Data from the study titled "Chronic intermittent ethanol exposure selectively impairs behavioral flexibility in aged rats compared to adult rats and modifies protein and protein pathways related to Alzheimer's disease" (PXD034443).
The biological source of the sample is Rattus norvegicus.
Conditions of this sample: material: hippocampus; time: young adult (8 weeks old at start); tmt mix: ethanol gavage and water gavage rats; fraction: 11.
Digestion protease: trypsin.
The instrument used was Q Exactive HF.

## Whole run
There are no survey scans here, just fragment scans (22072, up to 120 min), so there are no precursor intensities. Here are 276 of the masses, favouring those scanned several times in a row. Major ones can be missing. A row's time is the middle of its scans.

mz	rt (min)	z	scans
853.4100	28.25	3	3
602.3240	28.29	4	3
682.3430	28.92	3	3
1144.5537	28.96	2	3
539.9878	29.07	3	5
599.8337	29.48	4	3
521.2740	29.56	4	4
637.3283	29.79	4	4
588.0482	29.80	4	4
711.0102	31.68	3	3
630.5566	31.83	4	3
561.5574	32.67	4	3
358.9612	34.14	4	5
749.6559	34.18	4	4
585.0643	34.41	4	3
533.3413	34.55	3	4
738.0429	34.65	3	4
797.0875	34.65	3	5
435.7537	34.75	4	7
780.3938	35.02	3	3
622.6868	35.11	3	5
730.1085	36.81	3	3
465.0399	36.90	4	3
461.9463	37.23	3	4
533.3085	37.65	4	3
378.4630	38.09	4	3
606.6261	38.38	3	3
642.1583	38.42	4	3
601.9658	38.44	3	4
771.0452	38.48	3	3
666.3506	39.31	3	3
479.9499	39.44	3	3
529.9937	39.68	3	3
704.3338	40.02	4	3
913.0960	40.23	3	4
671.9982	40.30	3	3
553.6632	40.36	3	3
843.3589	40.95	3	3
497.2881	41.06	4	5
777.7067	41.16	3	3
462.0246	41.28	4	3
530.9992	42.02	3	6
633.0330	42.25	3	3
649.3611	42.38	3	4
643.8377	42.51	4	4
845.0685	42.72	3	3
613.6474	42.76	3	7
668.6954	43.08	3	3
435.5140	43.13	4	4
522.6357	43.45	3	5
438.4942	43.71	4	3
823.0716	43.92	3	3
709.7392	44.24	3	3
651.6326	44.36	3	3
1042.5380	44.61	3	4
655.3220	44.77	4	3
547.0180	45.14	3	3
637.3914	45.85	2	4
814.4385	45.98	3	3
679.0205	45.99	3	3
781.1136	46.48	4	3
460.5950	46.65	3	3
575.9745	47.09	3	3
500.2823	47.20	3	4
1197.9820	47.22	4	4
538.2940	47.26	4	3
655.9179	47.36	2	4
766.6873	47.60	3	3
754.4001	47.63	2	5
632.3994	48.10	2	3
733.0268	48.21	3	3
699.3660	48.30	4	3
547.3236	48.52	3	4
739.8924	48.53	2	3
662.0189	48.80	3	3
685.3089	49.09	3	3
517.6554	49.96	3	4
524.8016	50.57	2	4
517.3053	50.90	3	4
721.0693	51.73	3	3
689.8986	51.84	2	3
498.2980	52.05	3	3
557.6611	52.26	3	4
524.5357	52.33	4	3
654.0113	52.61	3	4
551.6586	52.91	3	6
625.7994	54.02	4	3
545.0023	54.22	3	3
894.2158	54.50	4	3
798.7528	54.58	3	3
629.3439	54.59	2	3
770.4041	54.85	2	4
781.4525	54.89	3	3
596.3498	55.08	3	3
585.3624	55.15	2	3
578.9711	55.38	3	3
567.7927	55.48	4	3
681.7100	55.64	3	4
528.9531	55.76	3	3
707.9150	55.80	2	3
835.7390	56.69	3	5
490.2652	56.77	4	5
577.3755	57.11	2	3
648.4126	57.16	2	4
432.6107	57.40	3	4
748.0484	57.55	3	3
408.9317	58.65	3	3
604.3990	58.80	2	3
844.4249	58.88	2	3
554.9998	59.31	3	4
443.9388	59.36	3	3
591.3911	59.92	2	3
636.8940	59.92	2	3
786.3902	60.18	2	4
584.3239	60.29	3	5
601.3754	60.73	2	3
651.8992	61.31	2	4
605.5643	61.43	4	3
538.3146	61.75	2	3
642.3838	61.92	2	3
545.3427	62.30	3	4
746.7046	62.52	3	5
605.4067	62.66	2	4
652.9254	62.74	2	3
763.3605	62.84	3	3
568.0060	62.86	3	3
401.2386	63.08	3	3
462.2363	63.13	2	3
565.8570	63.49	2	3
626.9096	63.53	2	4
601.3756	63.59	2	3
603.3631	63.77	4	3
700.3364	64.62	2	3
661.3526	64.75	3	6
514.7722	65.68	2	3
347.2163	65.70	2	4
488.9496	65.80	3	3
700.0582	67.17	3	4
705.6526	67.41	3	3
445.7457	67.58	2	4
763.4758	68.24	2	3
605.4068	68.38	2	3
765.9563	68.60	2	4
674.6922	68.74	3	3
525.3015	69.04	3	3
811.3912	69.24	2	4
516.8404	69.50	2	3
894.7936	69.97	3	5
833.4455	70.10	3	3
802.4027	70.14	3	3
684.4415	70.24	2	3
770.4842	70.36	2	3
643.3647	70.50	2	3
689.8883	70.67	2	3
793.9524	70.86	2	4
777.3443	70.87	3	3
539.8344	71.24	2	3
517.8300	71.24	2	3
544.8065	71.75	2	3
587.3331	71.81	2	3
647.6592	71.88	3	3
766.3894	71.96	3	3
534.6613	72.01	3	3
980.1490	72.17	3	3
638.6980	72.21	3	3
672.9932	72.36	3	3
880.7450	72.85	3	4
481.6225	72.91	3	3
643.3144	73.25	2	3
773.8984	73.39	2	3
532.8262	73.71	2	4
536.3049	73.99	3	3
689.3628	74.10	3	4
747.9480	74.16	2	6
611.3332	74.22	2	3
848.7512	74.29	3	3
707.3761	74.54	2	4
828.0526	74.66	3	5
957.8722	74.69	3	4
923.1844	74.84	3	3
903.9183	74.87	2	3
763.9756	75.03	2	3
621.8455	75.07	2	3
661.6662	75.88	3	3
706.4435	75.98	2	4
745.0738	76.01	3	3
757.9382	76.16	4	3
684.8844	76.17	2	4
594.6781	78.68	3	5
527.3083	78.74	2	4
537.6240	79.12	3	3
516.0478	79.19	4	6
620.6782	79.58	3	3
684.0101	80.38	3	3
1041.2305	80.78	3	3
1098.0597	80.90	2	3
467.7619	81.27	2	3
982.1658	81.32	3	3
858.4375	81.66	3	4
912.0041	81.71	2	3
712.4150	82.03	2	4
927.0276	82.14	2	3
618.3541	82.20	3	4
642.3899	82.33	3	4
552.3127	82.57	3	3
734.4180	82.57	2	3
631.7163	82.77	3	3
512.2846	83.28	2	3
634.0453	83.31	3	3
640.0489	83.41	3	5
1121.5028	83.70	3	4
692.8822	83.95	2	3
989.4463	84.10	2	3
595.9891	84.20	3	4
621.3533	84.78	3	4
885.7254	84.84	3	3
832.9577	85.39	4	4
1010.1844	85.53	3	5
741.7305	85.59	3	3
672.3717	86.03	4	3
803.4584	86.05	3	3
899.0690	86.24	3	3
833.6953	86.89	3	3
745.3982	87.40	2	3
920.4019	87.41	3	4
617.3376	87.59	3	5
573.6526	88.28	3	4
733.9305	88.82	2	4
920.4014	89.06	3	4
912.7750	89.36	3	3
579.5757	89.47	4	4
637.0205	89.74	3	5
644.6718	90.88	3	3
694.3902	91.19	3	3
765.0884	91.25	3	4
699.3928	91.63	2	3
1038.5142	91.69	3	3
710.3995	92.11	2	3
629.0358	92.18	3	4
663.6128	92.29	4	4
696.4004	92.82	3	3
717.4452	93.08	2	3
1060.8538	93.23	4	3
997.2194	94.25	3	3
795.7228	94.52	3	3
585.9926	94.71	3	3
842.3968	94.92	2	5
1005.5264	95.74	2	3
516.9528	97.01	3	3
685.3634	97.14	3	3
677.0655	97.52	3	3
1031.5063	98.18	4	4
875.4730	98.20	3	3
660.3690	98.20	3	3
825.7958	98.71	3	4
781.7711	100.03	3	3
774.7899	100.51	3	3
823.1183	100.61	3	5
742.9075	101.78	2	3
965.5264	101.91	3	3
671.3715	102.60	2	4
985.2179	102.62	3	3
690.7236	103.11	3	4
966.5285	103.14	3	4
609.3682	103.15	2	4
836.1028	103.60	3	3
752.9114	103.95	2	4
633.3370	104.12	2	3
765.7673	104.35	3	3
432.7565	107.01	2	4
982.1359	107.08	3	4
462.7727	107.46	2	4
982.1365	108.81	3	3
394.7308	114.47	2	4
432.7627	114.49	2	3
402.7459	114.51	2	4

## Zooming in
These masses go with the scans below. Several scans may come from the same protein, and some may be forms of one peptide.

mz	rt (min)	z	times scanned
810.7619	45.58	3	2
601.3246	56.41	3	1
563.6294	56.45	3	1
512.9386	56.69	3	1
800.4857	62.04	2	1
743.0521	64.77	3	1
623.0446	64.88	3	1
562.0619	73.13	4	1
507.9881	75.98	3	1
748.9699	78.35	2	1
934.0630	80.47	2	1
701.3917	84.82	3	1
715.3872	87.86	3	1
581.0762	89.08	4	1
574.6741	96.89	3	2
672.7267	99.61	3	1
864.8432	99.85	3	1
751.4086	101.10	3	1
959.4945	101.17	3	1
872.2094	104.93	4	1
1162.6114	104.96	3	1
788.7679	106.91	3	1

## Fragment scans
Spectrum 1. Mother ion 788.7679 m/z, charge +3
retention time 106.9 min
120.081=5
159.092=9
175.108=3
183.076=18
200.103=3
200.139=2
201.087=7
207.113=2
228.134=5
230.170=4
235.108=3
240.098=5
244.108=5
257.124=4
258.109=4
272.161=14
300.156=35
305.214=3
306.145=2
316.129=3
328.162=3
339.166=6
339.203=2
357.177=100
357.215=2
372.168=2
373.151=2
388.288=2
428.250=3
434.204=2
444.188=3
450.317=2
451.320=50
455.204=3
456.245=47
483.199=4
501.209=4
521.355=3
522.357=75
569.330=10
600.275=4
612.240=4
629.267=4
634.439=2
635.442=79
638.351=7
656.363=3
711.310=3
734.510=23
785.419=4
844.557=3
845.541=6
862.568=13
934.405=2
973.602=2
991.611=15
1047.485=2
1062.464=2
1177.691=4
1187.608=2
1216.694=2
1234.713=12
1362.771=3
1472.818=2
First choice: [Acetyl]-SAVGVLSFAQQGWEQVLAK[TMTpro] (confident, 99%)
Source protein: Sec1 family domain containing 2 (Scfd2, Q5U2R9)
Annotation:
120.081 imm(F)
159.092 imm(W)
183.076 b2-H2O
200.103 int. AQ
200.139 int. QV-CO
201.087 b2
207.113 int. SF-CO
228.134 int. QV
235.108 int. SF
240.098 int. EQ-H2O
244.108 int. GW
257.124 int. QQ
258.109 int. EQ
272.161 a3
300.156 b3
305.214 intact tag
306.145 int. SFA
316.129 int. WE
328.162 int. AQQ
339.166 b4-H2O
357.177 b4
357.215 int. GVLS
372.168 int. QGW
373.151 int. GWE
428.250 a5
434.204 int. SFAQ
444.188 int. WEQ
451.320 y1
456.245 b5
501.209 int. QGWE
522.357 y2
569.330 b6
635.442 y3
638.351 b7-H2O
656.363 b7
734.510 y4
785.419 b8-H2O
845.541 y5-NH3
862.568 y5
973.602 y6-H2O
991.611 y6
1177.691 y7
1187.608 b12
1216.694 y8-H2O
1234.713 y8
1362.771 y9
1472.818 y10-H2O

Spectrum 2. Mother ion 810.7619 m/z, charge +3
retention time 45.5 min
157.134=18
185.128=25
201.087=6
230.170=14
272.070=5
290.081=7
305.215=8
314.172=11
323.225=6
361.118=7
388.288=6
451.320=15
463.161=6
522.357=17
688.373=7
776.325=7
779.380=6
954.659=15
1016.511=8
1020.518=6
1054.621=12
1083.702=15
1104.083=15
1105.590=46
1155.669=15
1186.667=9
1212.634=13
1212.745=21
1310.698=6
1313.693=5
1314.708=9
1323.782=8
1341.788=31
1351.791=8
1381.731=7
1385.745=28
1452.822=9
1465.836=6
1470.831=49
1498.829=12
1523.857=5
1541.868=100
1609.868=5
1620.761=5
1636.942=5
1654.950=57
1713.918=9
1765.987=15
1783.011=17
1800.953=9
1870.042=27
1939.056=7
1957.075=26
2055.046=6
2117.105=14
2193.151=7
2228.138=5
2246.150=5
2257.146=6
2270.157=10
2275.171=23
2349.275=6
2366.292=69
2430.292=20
First choice: IAEC[Carbamidomethyl]SSQLAEEEEK[TMTpro]AK[TMTpro] (confident, 99%)
Source protein: Myosin-10 (Myh10, Q9JLT0)
Annotation:
157.134 a2
185.128 b2
201.087 int. AE
272.070 int. EC[Carbamidomethyl]-H2O
290.081 int. EC[Carbamidomethyl]
305.215 intact tag
314.172 b3
361.118 int. AEC[Carbamidomethyl]
451.320 y1
463.161 int. C[Carbamidomethyl]SSQ
522.357 y2
776.325 b7
954.659 y3
1083.702 y4
1212.745 y5
1323.782 y6-H2O
1341.788 y6
1452.822 y7-H2O
1470.831 y7
1523.857 y8-H2O
1541.868 y8
1636.942 y9-H2O
1654.950 y9
1765.987 y10-NH3
1783.011 y10
1870.042 y11
1939.056 y12-H2O
1957.075 y12
2117.105 y13
2228.138 y14-H2O
2246.150 y14

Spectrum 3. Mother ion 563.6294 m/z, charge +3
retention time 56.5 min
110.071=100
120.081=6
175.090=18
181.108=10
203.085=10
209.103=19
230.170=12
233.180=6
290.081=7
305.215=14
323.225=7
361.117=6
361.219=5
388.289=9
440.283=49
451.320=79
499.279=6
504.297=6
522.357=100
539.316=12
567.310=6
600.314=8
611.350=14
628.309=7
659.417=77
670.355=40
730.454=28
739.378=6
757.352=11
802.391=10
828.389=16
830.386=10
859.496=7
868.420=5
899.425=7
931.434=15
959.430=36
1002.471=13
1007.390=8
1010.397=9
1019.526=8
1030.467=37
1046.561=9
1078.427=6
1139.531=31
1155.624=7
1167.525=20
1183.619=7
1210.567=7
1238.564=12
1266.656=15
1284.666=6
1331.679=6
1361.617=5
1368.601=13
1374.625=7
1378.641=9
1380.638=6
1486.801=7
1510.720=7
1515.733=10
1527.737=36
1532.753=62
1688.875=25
First choice: [TMTpro]-MAYC[Carbamidomethyl]EAHAK[TMTpro] (confident, 99%)
Source protein: Guanine nucleotide-binding protein subunit gamma (A0A9X9ZA26)
Annotation:
110.071 imm(H)
181.108 int. AH-CO
209.103 int. AH
290.081 int. C[Carbamidomethyl]E
305.215 intact tag
361.117 int. C[Carbamidomethyl]EA
451.320 y1
522.357 y2
659.417 y3
670.355 b3
730.454 y4
802.391 a4
830.386 b4
859.496 y5
931.434 a5
959.430 b5
1002.471 a6
1019.526 y6
1030.467 b6
1139.531 a7
1167.525 b7
1210.567 a8
1238.564 b8
1688.875 parent

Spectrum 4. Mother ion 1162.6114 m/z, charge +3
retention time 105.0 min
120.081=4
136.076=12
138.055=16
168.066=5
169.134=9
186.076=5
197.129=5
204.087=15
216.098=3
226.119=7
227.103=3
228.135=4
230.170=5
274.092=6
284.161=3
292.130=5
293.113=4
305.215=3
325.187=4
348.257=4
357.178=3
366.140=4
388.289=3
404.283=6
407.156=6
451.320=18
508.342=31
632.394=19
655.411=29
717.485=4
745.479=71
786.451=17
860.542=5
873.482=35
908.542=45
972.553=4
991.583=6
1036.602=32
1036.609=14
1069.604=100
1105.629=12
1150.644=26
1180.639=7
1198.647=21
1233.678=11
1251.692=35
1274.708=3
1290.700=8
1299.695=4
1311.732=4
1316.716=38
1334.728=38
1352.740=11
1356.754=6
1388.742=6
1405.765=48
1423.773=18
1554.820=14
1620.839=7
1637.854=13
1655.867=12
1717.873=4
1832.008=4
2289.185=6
First choice: [TMTpro]-VDLIYQNTTAMTIYENLEPVSMFGK[TMTpro] (confident, 99%)
Source protein: protein-tyrosine-phosphatase (Ptprj, A0A0G2JXZ9)
Annotation:
120.081 imm(F)
136.076 imm(Y)
169.134 int. PV-CO
197.129 int. PV
216.098 int. NT
227.103 int. EP
228.135 int. NL
284.161 int. PVS
292.130 int. YQ
293.113 int. YE
305.215 intact tag
357.178 int. ENL
404.283 b1
407.156 int. YEN
451.320 y1
508.342 y2
632.394 b3
655.411 y3
717.485 a4
745.479 b4
786.451 y4
873.482 y5
908.542 b5
972.553 y6
1036.602 b6
1069.604 y7
1150.644 b7
1180.639 y8-H2O
1198.647 y8
1233.678 b8-H2O
1251.692 b8
1311.732 y9
1334.728 b9-H2O
1352.740 b9
1405.765 b10-H2O
1423.773 b10
1554.820 b11
1637.854 b12-H2O
1655.867 b12
1717.873 y12

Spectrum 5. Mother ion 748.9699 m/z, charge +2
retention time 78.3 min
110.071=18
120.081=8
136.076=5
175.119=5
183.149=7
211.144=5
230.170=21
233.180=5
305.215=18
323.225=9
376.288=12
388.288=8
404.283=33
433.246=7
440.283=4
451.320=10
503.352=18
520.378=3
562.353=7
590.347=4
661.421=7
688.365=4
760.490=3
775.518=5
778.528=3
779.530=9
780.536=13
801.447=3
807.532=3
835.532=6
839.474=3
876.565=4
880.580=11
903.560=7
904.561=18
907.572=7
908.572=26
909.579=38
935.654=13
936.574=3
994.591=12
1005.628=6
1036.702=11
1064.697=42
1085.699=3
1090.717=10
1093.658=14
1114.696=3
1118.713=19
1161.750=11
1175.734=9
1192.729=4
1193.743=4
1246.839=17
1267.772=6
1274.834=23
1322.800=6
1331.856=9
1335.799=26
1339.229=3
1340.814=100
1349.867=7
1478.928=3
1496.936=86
First choice: [TMTpro]-VVK[TMTpro]EPLGF (confident, 99%)
Source protein: Synaptophysin (Syp, P07825)
Annotation:
120.081 imm(F)
305.215 intact tag
376.288 a1
404.283 b1
433.246 y4
503.352 b2
661.421 int. VK[TMTpro]E
935.654 b3
994.591 y6
1036.702 a4
1064.697 b4
1093.658 y7
1161.750 b5
1246.839 a6
1274.834 b6
1331.856 b7
1496.936 parent

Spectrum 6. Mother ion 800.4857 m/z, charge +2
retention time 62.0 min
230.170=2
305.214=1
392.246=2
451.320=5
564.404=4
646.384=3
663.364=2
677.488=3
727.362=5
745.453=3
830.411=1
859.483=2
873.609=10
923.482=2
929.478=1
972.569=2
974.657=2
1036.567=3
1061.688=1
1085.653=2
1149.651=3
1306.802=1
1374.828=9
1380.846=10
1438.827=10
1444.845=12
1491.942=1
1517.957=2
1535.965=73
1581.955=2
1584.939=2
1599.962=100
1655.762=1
First choice: [TMTpro]-SM[Oxidation]STPVILK[TMTpro] (fairly confident, 90%)
Source protein: Acyl-CoA thioesterase 9 (Acot9, F7ETS0)
Annotation:
305.214 intact tag
392.246 b1
451.320 y1
564.404 y2
663.364 b4-CH4SO
677.488 y3
727.362 b4
859.483 b6-CH4SO
873.609 y5
923.482 b6
972.569 b7-CH4SO
974.657 y6
1036.567 b7
1061.688 y7
1085.653 b8-CH4SO
1149.651 b8
1599.962 parent
Likely co-fragmented peptide: [TMTpro]-INNVPAEGENEVNNELANR (3+), giving b3 646.384, b4 745.453, y7 830.411, y8 929.478, y15 1655.762

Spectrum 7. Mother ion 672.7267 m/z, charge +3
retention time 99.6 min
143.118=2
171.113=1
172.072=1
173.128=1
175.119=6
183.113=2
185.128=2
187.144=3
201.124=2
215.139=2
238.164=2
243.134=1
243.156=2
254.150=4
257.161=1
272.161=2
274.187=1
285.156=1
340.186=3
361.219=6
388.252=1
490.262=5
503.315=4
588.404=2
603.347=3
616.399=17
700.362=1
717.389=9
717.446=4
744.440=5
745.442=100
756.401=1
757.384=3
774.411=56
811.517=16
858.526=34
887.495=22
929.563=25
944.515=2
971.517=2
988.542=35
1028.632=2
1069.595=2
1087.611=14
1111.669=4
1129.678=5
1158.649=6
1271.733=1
First choice: [TMTpro]-TPLELAVTLGNLESVR (confident, 99%)
Source protein: Ankyrin repeat domain 13 family, member D (Predicted) (Ankrd13d, A6HYX0)
Annotation:
143.118 int. AV-CO
171.113 int. AV
172.072 int. GN
173.128 int. VT-CO
175.119 y1
183.113 int. VT-H2O
185.128 int. LA
187.144 int. TL-CO
201.124 int. VT
215.139 int. TL
243.134 int. LE
254.150 int. AVT-H2O
257.161 y2-NH3
272.161 int. AVT
274.187 y2
285.156 int. LGN
340.186 int. PLE
361.219 y3
490.262 y4
503.315 b2
588.404 a3
603.347 y5
616.399 b3
700.362 y6-NH3
717.389 y6
717.446 a4
745.442 b4
756.401 y7-H2O
757.384 y7-NH3
774.411 y7
858.526 b5
887.495 y8
929.563 b6
971.517 y9-NH3
988.542 y9
1028.632 b7
1069.595 y10-H2O
1087.611 y10
1111.669 b8-H2O
1129.678 b8
1158.649 y11
1271.733 y12

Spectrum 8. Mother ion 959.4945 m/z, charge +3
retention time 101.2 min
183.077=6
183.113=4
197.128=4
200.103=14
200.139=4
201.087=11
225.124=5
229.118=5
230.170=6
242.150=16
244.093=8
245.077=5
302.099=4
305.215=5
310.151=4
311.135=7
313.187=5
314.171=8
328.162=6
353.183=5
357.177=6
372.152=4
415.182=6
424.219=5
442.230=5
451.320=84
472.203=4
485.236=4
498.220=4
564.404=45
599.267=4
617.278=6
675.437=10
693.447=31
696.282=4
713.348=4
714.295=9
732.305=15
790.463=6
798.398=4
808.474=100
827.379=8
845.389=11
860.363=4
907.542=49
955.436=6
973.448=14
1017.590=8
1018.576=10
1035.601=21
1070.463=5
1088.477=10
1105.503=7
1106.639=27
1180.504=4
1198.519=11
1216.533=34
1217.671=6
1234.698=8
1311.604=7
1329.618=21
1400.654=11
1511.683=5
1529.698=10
First choice: LDGETTDLQDQIAELQAQVDELK[TMTpro] (confident, 99%)
Source protein: Myosin-10 (Myh10, Q9JLT0)
Annotation:
183.077 int. AE-H2O
200.103 int. QA
201.087 int. AE
229.118 b2
242.150 int. LQ
244.093 int. QD
245.077 int. DE
302.099 int. DGE
305.215 intact tag
313.187 int. QIA
314.171 int. IAE
328.162 int. QAQ
357.177 int. DLQ
372.152 int. QDQ
415.182 b4
442.230 int. QIAE
451.320 y1
472.203 int. DLQD
485.236 int. LQDQ
498.220 b5-H2O
564.404 y2
599.267 b6-H2O
617.278 b6
675.437 y3-H2O
693.447 y3
714.295 b7-H2O
732.305 b7
790.463 y4-H2O
808.474 y4
827.379 b8-H2O
845.389 b8
907.542 y5
955.436 b9-H2O
973.448 b9
1017.590 y6-H2O
1018.576 y6-NH3
1035.601 y6
1070.463 b10-H2O
1088.477 b10
1106.639 y7
1198.519 b11-H2O
1216.533 b11
1217.671 y8-NH3
1234.698 y8
1311.604 b12-H2O
1329.618 b12
1400.654 b13
1511.683 b14-H2O
1529.698 b14

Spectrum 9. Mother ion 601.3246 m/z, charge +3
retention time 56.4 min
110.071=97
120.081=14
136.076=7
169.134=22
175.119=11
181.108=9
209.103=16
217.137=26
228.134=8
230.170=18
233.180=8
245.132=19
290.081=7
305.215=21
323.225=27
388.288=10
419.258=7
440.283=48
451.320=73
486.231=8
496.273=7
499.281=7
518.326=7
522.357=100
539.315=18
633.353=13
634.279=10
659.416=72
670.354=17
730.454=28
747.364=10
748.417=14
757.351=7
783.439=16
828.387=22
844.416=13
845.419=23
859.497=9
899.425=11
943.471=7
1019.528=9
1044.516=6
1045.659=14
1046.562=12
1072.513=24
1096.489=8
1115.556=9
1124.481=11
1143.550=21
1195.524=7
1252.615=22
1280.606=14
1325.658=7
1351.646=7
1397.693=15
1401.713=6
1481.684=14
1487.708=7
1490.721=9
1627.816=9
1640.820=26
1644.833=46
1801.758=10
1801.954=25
Compared with scan 3, this peptide measures about 113.09 Da heavier. Recurring here: scan 3's y1, y2, y3, y4, y5 and y6. Shifted by that mass: scan 3's b3 to 783.439 (b4 here), b4 to 943.471 (b5 here), b5 to 1072.513 (b6 here), b6 to 1143.550 (b7 here), b7 to 1280.606 (b8 here).
First choice: [TMTpro]-LMAYC[Carbamidomethyl]EAHAK[TMTpro] (confident, 99%)
Source protein: Guanine nucleotide-binding protein subunit gamma (A0A9X9ZA26)
Annotation:
110.071 imm(H)
136.076 imm(Y)
181.108 int. AH-CO
209.103 int. AH
290.081 int. C[Carbamidomethyl]E
305.215 intact tag
451.320 y1
522.357 y2
659.416 y3
730.454 y4
783.439 b4
859.497 y5
943.471 b5
1019.528 y6
1044.516 a6
1072.513 b6
1115.556 a7
1143.550 b7
1252.615 a8
1280.606 b8
1351.646 b9
1801.954 parent

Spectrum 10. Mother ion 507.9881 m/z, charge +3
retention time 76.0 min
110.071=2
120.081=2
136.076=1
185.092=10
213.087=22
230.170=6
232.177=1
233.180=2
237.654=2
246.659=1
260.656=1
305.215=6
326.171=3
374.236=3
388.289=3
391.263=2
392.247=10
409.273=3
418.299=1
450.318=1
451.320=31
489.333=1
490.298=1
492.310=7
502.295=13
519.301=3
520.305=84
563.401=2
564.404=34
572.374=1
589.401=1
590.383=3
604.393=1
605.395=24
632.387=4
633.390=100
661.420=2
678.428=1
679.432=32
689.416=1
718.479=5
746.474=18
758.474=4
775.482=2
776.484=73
First choice: [TMTpro]-SQLIPDLK[TMTpro] (confident, 99%)
Source protein: 4a-hydroxytetrahydrobiopterin dehydratase (rCG_24178, A6KAP8)
Annotation:
185.092 int. PD-CO
213.087 int. PD
305.215 intact tag
326.171 int. IPD
392.247 b1
451.320 y1
492.310 a2
502.295 b2-H2O
520.305 b2
564.404 y2
605.395 a3
633.390 b3
661.420 y3-H2O
679.432 y3
718.479 a4
746.474 b4
758.474 y4-H2O
776.484 y4

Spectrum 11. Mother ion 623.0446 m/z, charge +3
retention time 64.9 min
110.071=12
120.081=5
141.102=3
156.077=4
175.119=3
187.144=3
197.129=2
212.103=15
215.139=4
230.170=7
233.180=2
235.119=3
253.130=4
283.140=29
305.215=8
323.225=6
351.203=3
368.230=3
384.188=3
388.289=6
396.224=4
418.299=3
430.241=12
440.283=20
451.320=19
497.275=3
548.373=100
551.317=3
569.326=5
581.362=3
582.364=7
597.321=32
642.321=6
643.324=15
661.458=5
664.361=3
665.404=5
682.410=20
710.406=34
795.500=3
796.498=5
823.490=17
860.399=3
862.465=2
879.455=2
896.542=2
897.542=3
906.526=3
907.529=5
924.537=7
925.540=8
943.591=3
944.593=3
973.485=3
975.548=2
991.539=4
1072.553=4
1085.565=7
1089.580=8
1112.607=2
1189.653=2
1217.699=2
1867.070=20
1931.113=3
First choice: [TMTpro]-YEILTPNAIPK[TMTpro] (confident, 99%)
Source protein: Myosin-10 (Myh10, Q9JLT0)
Annotation:
187.144 int. LT-CO
197.129 int. LT-H2O
212.103 int. PN
215.139 int. LT
283.140 int. PNA
305.215 intact tag
384.188 int. TPNA
396.224 int. PNAI
440.283 a1
451.320 y1
548.373 y2
569.326 a2
597.321 b2
661.458 y3
682.410 a3
710.406 b3
795.500 a4
823.490 b4
896.542 a5
906.526 b5-H2O
924.537 b5
943.591 y6
944.593 y6 13C
1189.653 b8-NH3

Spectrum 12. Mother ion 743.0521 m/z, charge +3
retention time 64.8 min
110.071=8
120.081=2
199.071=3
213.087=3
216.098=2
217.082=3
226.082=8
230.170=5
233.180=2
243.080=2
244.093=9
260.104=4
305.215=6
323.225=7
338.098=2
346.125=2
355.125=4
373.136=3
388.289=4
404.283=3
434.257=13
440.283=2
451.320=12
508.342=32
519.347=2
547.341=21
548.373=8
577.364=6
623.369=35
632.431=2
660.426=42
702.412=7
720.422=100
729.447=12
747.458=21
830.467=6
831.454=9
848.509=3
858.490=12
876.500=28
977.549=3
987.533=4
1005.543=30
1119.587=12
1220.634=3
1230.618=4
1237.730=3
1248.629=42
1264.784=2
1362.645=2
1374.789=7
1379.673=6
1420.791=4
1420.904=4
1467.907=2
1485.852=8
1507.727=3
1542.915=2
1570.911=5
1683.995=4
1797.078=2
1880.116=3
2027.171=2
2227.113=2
First choice: [TMTpro]-EILSEENEMQPN[Deamidated]GK[TMTpro] (confident, 99%)
Source protein: Long-chain-fatty-acid--CoA ligase 4 (Acsl4, O35547)
Annotation:
199.071 int. SE-H2O
213.087 int. PN[Deamidated]
216.098 int. EN-CO
217.082 int. SE
226.082 int. EN-H2O
244.093 int. EN
305.215 intact tag
346.125 int. SEE
355.125 int. EEN-H2O
373.136 int. EEN
434.257 b1
451.320 y1
508.342 y2
519.347 a2
547.341 b2
623.369 y3
632.431 a3
660.426 b3
702.412 y4-H2O
720.422 y4
729.447 b4-H2O
747.458 b4
831.454 y5-NH3
848.509 a5
858.490 b5-H2O
876.500 b5
977.549 a6
987.533 b6-H2O
1005.543 b6
1119.587 b7
1220.634 a8
1230.618 b8-H2O
1248.629 b8
1362.645 b9-NH3
1379.673 b9
1507.727 b10

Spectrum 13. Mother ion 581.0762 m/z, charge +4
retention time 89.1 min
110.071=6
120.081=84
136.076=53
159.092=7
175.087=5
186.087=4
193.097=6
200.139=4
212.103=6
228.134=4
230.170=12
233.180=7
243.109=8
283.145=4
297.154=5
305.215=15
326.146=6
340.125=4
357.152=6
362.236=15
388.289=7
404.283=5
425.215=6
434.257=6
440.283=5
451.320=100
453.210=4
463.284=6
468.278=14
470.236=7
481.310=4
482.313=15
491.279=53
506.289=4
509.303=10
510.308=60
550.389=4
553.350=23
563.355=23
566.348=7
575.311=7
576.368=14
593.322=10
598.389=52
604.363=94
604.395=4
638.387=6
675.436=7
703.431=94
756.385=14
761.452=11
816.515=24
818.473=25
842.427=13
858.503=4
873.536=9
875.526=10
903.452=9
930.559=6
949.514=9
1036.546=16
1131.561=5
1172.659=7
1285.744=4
First choice: [TMTpro]-GEIVIGGQNISMGYFK[TMTpro] (confident, 99%)
Source protein: Long-chain-fatty-acid--CoA ligase 4 (Acsl4, O35547)
Annotation:
120.081 imm(F)
136.076 imm(Y)
186.087 int. GQ
200.139 int. NI-CO
228.134 int. NI
243.109 int. QN
305.215 intact tag
357.152 int. GGQN
362.236 b1
451.320 y1
463.284 a2
491.279 b2
576.368 a3
598.389 y2
604.363 b3
675.436 a4
703.431 b4
761.452 y3
816.515 b5
818.473 y4
873.536 b6
930.559 b7
949.514 y5
1036.546 y6
1172.659 b9
1285.744 b10

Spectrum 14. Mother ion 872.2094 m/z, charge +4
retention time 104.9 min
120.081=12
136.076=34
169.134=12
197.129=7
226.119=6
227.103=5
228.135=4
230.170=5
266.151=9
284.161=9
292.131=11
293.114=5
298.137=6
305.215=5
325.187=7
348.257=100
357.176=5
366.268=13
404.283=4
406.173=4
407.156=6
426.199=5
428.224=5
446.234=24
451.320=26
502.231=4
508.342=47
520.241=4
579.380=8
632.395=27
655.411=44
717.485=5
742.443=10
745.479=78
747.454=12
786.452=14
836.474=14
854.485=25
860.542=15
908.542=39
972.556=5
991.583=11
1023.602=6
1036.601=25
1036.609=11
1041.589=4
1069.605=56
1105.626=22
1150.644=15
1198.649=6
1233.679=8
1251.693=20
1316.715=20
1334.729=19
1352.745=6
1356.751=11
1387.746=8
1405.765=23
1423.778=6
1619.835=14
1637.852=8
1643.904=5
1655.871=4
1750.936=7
The same neutral mass as scan 4, at another charge and at about the same time. Shared peaks include that scan's b12, y1, y2, y3, y4, y6, y7 and y8.
First choice: [TMTpro]-VDLIYQNTTAMTIYENLEPVSMFGK[TMTpro] (confident, 99%)
Source protein: protein-tyrosine-phosphatase (Ptprj, A0A0G2JXZ9)
Annotation:
120.081 imm(F)
136.076 imm(Y)
169.134 int. PV-CO
197.129 int. PV
227.103 int. EP
228.135 int. NL
266.151 int. PVS-H2O
284.161 int. PVS
292.131 int. YQ
293.114 int. YE
305.215 intact tag
357.176 int. ENL
404.283 b1
406.173 int. YQN
407.156 int. YEN
451.320 y1
508.342 y2
520.241 int. IYEN
632.395 b3
655.411 y3
717.485 a4
745.479 b4
786.452 y4
908.542 b5
972.556 y6
1036.601 b6
1069.605 y7
1150.644 b7
1198.649 y8
1233.679 b8-H2O
1251.693 b8
1334.729 b9-H2O
1352.745 b9
1405.765 b10-H2O
1423.778 b10
1637.852 b12-H2O
1655.871 b12
1750.936 b13-H2O

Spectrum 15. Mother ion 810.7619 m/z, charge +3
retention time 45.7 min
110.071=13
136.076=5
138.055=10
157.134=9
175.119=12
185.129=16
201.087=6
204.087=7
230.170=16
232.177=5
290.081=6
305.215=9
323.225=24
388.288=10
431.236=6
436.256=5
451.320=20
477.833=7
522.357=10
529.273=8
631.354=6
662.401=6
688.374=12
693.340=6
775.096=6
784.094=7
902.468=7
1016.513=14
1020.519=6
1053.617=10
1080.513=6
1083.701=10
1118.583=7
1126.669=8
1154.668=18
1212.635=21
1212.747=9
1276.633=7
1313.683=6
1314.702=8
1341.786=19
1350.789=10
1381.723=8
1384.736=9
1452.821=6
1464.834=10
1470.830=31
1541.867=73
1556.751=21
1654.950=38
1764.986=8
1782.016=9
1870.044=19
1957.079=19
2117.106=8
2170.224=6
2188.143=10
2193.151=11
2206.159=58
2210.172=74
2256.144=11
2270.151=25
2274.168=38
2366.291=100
The same precursor as scan 2 and at about the same time. Shared peaks include scan 2's y5, y6, y7, y8, y9, y11, y12 and y13.
First choice: IAEC[Carbamidomethyl]SSQLAEEEEK[TMTpro]AK[TMTpro] (confident, 99%)
Source protein: Myosin-10 (Myh10, Q9JLT0)
Annotation:
157.134 a2
185.129 b2
305.215 intact tag
451.320 y1
477.833 y3(2+)
522.357 y2
1083.701 y4
1212.747 y5
1341.786 y6
1452.821 y7-H2O
1470.830 y7
1541.867 y8
1654.950 y9
1764.986 y10-H2O
1870.044 y11
1957.079 y12
2117.106 y13

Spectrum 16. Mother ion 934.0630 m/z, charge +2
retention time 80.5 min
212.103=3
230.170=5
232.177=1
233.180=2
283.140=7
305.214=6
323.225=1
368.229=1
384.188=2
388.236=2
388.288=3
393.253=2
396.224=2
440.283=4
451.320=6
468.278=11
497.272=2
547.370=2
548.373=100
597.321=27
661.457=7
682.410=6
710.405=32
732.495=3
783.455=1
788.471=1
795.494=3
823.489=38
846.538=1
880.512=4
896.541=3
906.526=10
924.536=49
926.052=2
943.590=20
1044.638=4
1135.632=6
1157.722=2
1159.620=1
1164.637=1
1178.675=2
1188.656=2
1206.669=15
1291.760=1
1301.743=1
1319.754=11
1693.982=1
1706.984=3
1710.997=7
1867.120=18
The same neutral mass as scan 11, in a different charge state, but 16 min later. Shared peaks include scan 11's b2, b3, b4, b5, y1, y2, y3 and y6.
First choice: [TMTpro]-YEILTPNAIPK[TMTpro] (confident, 99%)
Source protein: Myosin-10 (Myh10, Q9JLT0)
Annotation:
212.103 int. PN
283.140 int. PNA
305.214 intact tag
384.188 int. TPNA
396.224 int. PNAI
440.283 a1
451.320 y1
468.278 b1
548.373 y2
597.321 b2
661.457 y3
682.410 a3
710.405 b3
732.495 y4
795.494 a4
823.489 b4
846.538 y5
896.541 a5
906.526 b5-H2O
924.536 b5
943.590 y6
1044.638 y7
1135.632 b7
1157.722 y8
1178.675 a8
1188.656 b8-H2O
1206.669 b8
1291.760 a9
1301.743 b9-H2O
1319.754 b9
1867.120 parent

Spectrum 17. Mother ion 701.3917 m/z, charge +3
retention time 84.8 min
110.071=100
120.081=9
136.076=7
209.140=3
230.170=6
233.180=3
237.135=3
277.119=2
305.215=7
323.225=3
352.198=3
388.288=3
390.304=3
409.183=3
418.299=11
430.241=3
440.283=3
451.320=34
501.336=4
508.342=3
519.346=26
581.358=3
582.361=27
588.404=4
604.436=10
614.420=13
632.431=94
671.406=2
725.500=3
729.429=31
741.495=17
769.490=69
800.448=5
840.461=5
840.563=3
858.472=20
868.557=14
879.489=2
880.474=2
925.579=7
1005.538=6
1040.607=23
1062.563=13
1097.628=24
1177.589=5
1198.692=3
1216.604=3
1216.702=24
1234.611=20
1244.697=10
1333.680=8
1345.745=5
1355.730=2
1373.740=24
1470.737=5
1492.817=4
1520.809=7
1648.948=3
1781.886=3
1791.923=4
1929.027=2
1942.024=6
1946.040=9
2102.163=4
First choice: [TMTpro]-LTLHVGDGFEFMK[TMTpro] (confident, 99%)
Source protein: Spermidine synthase (Srm, M0RCX8)
Annotation:
110.071 imm(H)
120.081 imm(F)
209.140 int. HV-CO
237.135 int. HV
277.119 int. FE
305.215 intact tag
352.198 int. TLH
390.304 a1
409.183 int. HVGD
418.299 b1
451.320 y1
501.336 b2-H2O
519.346 b2
582.361 y2
604.436 a3
614.420 b3-H2O
632.431 b3
729.429 y3
741.495 a4
769.490 b4
840.461 y4-H2O
840.563 a5
858.472 y4
868.557 b5
925.579 b6
1005.538 y5
1040.607 b7
1062.563 y6
1097.628 b8
1177.589 y7
1216.604 y8-H2O
1216.702 a9
1234.611 y8
1244.697 b9
1333.680 y9
1345.745 a10
1355.730 b10-H2O
1373.740 b10
1470.737 y10
1492.817 a11
1520.809 b11
2102.163 parent

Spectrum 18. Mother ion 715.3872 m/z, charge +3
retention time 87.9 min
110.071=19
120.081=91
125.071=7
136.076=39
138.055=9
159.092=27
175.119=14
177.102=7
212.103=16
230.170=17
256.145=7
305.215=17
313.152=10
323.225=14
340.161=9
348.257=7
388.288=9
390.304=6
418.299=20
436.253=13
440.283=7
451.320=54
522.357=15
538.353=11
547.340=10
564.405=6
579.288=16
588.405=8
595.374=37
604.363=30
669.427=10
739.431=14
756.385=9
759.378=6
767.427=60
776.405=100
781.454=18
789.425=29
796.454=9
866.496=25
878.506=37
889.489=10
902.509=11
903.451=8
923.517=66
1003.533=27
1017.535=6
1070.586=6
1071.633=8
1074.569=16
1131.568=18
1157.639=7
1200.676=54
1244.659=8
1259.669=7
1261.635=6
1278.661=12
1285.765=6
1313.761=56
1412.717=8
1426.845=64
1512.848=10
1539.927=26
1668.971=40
First choice: [TMTpro]-NC[Carbamidomethyl]PLIDNIC[Carbamidomethyl]AFAK[TMTpro] (confident, 99%)
Source protein: Long-chain-fatty-acid--CoA ligase 4 (Acsl4, O35547)
Annotation:
120.081 imm(F)
305.215 intact tag
451.320 y1
522.357 y2
579.288 b2
669.427 y3
789.425 b4
902.509 b5
1017.535 b6
1244.659 b8

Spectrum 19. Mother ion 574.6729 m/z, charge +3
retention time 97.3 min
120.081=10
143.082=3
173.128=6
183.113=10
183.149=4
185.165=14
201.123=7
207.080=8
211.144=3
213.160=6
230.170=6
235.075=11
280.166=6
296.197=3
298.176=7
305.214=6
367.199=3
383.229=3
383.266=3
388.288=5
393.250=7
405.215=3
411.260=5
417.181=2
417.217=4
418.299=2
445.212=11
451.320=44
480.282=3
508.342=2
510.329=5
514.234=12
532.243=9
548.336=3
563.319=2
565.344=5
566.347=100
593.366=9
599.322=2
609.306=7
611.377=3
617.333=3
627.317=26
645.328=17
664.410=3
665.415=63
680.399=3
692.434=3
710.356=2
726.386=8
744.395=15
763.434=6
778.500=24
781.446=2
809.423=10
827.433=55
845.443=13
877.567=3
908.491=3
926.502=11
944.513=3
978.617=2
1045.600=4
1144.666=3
First choice: M[Oxidation]SPLSIVTVLVDK[TMTpro] (confident, 98%)
Source protein: Acyl-CoA thioesterase 9 (Acot9, F7ETS0)
Annotation:
173.128 int. LS-CO
183.113 int. LS-H2O
183.149 int. PL-CO
185.165 int. IV-CO
201.123 int. LS
207.080 a2
211.144 int. PL
213.160 int. IV
235.075 b2
280.166 int. SPL-H2O
298.176 int. SPL
305.214 intact tag
411.260 int. PLSI
417.217 a4
445.212 b4
451.320 y1
510.329 int. PLSIV
514.234 b5-H2O
532.243 b5
548.336 y2-H2O
566.347 y2
611.377 int. PLSIVT
617.333 a6
627.317 b6-H2O
645.328 b6
665.415 y3
680.399 b7-CH4SO
726.386 b7-H2O
744.395 b7
778.500 y4
781.446 b8-CH4SO
827.433 b8-H2O
845.443 b8
877.567 y5
926.502 b9-H2O
944.513 b9
978.617 y6

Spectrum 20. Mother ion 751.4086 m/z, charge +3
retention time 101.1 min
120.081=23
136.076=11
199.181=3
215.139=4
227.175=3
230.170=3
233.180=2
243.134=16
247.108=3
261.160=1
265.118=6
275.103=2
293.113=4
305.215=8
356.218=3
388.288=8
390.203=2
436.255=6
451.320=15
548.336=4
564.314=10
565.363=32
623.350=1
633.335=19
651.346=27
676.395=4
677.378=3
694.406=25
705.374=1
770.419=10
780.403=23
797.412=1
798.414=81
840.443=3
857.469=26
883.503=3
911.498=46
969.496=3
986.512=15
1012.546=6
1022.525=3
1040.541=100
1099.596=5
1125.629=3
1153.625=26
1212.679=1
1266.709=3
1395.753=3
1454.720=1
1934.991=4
First choice: [TMTpro]-MQSFLELLEYENK[TMTpro] (confident, 99%)
Source protein: Protein-serine/threonine kinase (Pdk3, A6IPZ9)
Annotation:
120.081 imm(F)
136.076 imm(Y)
199.181 int. LL-CO
215.139 int. LE-CO
227.175 int. LL
243.134 int. LE
261.160 int. FL
265.118 int. EY-CO
275.103 int. EY-H2O
293.113 int. EY
305.215 intact tag
356.218 int. LEL
390.203 int. FLE
436.255 b1
451.320 y1
548.336 y2-NH3
564.314 b2
565.363 y2
623.350 a3
633.335 b3-H2O
651.346 b3
676.395 y3-H2O
677.378 y3-NH3
694.406 y3
770.419 a4
780.403 b4-H2O
798.414 b4
840.443 y4-NH3
857.469 y4
883.503 a5
911.498 b5
986.512 y5
1012.546 a6
1022.525 b6-H2O
1040.541 b6
1099.596 y6
1125.629 a7
1153.625 b7
1212.679 y7
1266.709 b8
1395.753 b9

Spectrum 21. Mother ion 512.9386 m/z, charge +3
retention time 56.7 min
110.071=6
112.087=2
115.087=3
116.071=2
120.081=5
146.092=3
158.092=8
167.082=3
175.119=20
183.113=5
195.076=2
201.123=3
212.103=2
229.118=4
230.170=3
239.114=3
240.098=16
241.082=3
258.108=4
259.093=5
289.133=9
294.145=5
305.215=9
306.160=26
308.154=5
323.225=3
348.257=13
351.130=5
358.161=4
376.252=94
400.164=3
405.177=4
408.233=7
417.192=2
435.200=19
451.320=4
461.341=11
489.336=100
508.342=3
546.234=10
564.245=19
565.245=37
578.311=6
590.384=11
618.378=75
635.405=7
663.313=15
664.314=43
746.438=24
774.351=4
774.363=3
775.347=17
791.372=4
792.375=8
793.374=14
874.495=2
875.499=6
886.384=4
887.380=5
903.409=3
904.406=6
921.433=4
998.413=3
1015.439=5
First choice: [TMTpro]-ALEQQVEEMR (confident, 99%)
Source protein: Myosin-10 (Myh10, Q9JLT0)
Annotation:
112.087 imm(R-NH3)
158.092 y1-NH3
175.119 y1
201.123 int. VE-CO
229.118 int. VE
240.098 int. EQ-H2O
241.082 int. EE-H2O
258.108 int. EQ
259.093 int. EE
289.133 y2-NH3
305.215 intact tag
306.160 y2
348.257 a1
358.161 int. VEE
376.252 b1
417.192 y3-H2O
435.200 y3
461.341 a2
489.336 b2
546.234 y4-H2O
564.245 y4
590.384 a3
618.378 b3
663.313 y5
746.438 b4
774.351 y6-NH3
791.372 y6
874.495 b5

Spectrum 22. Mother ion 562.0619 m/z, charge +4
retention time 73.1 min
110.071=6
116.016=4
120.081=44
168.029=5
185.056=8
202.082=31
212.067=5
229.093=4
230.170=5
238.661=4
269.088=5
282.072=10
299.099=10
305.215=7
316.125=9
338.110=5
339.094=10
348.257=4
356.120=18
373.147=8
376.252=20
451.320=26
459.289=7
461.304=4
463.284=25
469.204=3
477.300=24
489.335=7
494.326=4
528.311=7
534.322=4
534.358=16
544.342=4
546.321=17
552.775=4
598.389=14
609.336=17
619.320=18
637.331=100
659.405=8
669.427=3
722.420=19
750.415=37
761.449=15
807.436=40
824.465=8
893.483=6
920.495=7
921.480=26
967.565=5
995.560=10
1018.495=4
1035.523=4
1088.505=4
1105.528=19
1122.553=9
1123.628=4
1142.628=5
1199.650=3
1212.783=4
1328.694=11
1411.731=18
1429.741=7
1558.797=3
First choice: [TMTpro]-QTLNPHFGETFAFK[TMTpro] (confident, 99%)
Source protein: Synaptotagmin-5 (Syt5, P47861)
Annotation:
110.071 imm(H)
120.081 imm(F)
305.215 intact tag
451.320 y1
534.322 b2
598.389 y2
669.427 y3
761.449 b4
967.565 a6
995.560 b6
1142.628 b7
1199.650 b8
1328.694 b9
1411.731 b10-H2O
1429.741 b10
1558.797 b11-H2O

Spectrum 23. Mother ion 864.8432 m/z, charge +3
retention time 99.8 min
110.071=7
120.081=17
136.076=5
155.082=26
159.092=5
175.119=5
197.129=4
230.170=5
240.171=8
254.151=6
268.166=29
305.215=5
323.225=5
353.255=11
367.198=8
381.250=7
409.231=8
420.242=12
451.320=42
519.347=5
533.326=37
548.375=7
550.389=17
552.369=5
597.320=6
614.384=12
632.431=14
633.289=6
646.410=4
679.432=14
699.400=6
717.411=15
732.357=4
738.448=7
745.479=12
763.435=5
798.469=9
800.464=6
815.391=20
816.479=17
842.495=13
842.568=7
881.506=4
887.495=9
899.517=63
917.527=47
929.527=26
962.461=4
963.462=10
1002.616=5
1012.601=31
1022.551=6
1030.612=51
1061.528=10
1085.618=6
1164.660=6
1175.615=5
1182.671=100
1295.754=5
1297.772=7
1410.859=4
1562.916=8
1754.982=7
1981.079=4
First choice: [TMTpro]-DIPSVTIPGLIPGVSYEVK[TMTpro] (confident, 99%)
Source protein: protein-tyrosine-phosphatase (Ptprj, A0A0G2JXZ9)
Annotation:
136.076 imm(Y)
155.082 int. PG
254.151 int. PGV
268.166 int. IPG
305.215 intact tag
381.250 int. IPGL
420.242 b1
451.320 y1
533.326 b2
550.389 y2
633.289 int. PGVSYE
679.432 y3
699.400 b4-H2O
717.411 b4
798.469 b5-H2O
816.479 b5
842.495 y4
899.517 b6-H2O
917.527 b6
929.527 y5
1002.616 a7
1012.601 b7-H2O
1030.612 b7
1085.618 y7
1164.660 y8-H2O
1182.671 y8
1295.754 y9
1297.772 b10
1410.859 b11
1562.916 y12

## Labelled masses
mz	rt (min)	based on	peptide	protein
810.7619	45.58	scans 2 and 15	IAEC[Carbamidomethyl]SSQLAEEEEK[TMTpro]AK[TMTpro]	Myh10
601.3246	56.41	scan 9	[TMTpro]-LMAYC[Carbamidomethyl]EAHAK[TMTpro]	Guanine nucleotide-binding protein subunit gamma (A0A9X9ZA26)
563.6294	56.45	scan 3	[TMTpro]-MAYC[Carbamidomethyl]EAHAK[TMTpro]	Guanine nucleotide-binding protein subunit gamma (A0A9X9ZA26)
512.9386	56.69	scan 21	[TMTpro]-ALEQQVEEMR	Myh10
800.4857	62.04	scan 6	[TMTpro]-SM[Oxidation]STPVILK[TMTpro]	Acot9
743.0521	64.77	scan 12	[TMTpro]-EILSEENEMQPN[Deamidated]GK[TMTpro]	Acsl4
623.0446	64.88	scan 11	[TMTpro]-YEILTPNAIPK[TMTpro]	Myh10
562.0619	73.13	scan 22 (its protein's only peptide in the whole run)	[TMTpro]-QTLNPHFGETFAFK[TMTpro]	Syt5 (rests on one peptide)
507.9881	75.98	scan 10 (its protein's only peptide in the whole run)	[TMTpro]-SQLIPDLK[TMTpro]	4a-hydroxytetrahydrobiopterin dehydratase (A6KAP8) (rests on one peptide)
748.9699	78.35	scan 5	[TMTpro]-VVK[TMTpro]EPLGF	Syp
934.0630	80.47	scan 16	[TMTpro]-YEILTPNAIPK[TMTpro]	Myh10
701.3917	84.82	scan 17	[TMTpro]-LTLHVGDGFEFMK[TMTpro]	Srm
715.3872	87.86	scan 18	[TMTpro]-NC[Carbamidomethyl]PLIDNIC[Carbamidomethyl]AFAK[TMTpro]	Acsl4
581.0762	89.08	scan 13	[TMTpro]-GEIVIGGQNISMGYFK[TMTpro]	Acsl4
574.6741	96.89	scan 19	M[Oxidation]SPLSIVTVLVDK[TMTpro]	Acot9
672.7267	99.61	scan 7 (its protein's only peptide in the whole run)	[TMTpro]-TPLELAVTLGNLESVR	Ankrd13d (rests on one peptide)
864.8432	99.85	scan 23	[TMTpro]-DIPSVTIPGLIPGVSYEVK[TMTpro]	Ptprj
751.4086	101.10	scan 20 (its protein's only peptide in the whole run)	[TMTpro]-MQSFLELLEYENK[TMTpro]	Pdk3 (rests on one peptide)
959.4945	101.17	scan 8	LDGETTDLQDQIAELQAQVDELK[TMTpro]	Myh10
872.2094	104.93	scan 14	[TMTpro]-VDLIYQNTTAMTIYENLEPVSMFGK[TMTpro]	Ptprj
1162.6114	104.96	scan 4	[TMTpro]-VDLIYQNTTAMTIYENLEPVSMFGK[TMTpro]	Ptprj
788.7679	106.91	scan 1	[Acetyl]-SAVGVLSFAQQGWEQVLAK[TMTpro]	Scfd2

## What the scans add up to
- Scans 2, 8, 11, 15, 16 and 21: 4 peptides of Myosin-10 (Myh10, Q9JLT0). These scans cover residues 728-738, 1008-1023, 1060-1082 and 1536-1545 of its 1976 residues.
- Scans 3 and 9: 2 peptides of Guanine nucleotide-binding protein subunit gamma (A0A9X9ZA26). These scans cover residues 37-46 of its 71 residues.
- Scans 4, 14 and 23: 2 peptides of protein-tyrosine-phosphatase (Ptprj, A0A0G2JXZ9). These scans cover residues 693-711 and 1323-1347 of its 1353 residues.
- Scans 6 and 19: 2 peptides of Acyl-CoA thioesterase 9 (Acot9, F7ETS0). These scans cover residues 138-150 and 430-438 of its 445 residues.
- Scans 12, 13 and 18: 3 peptides of Long-chain-fatty-acid--CoA ligase 4 (Acsl4, O35547). These scans cover residues 100-113, 517-532 and 594-606 of its 711 residues.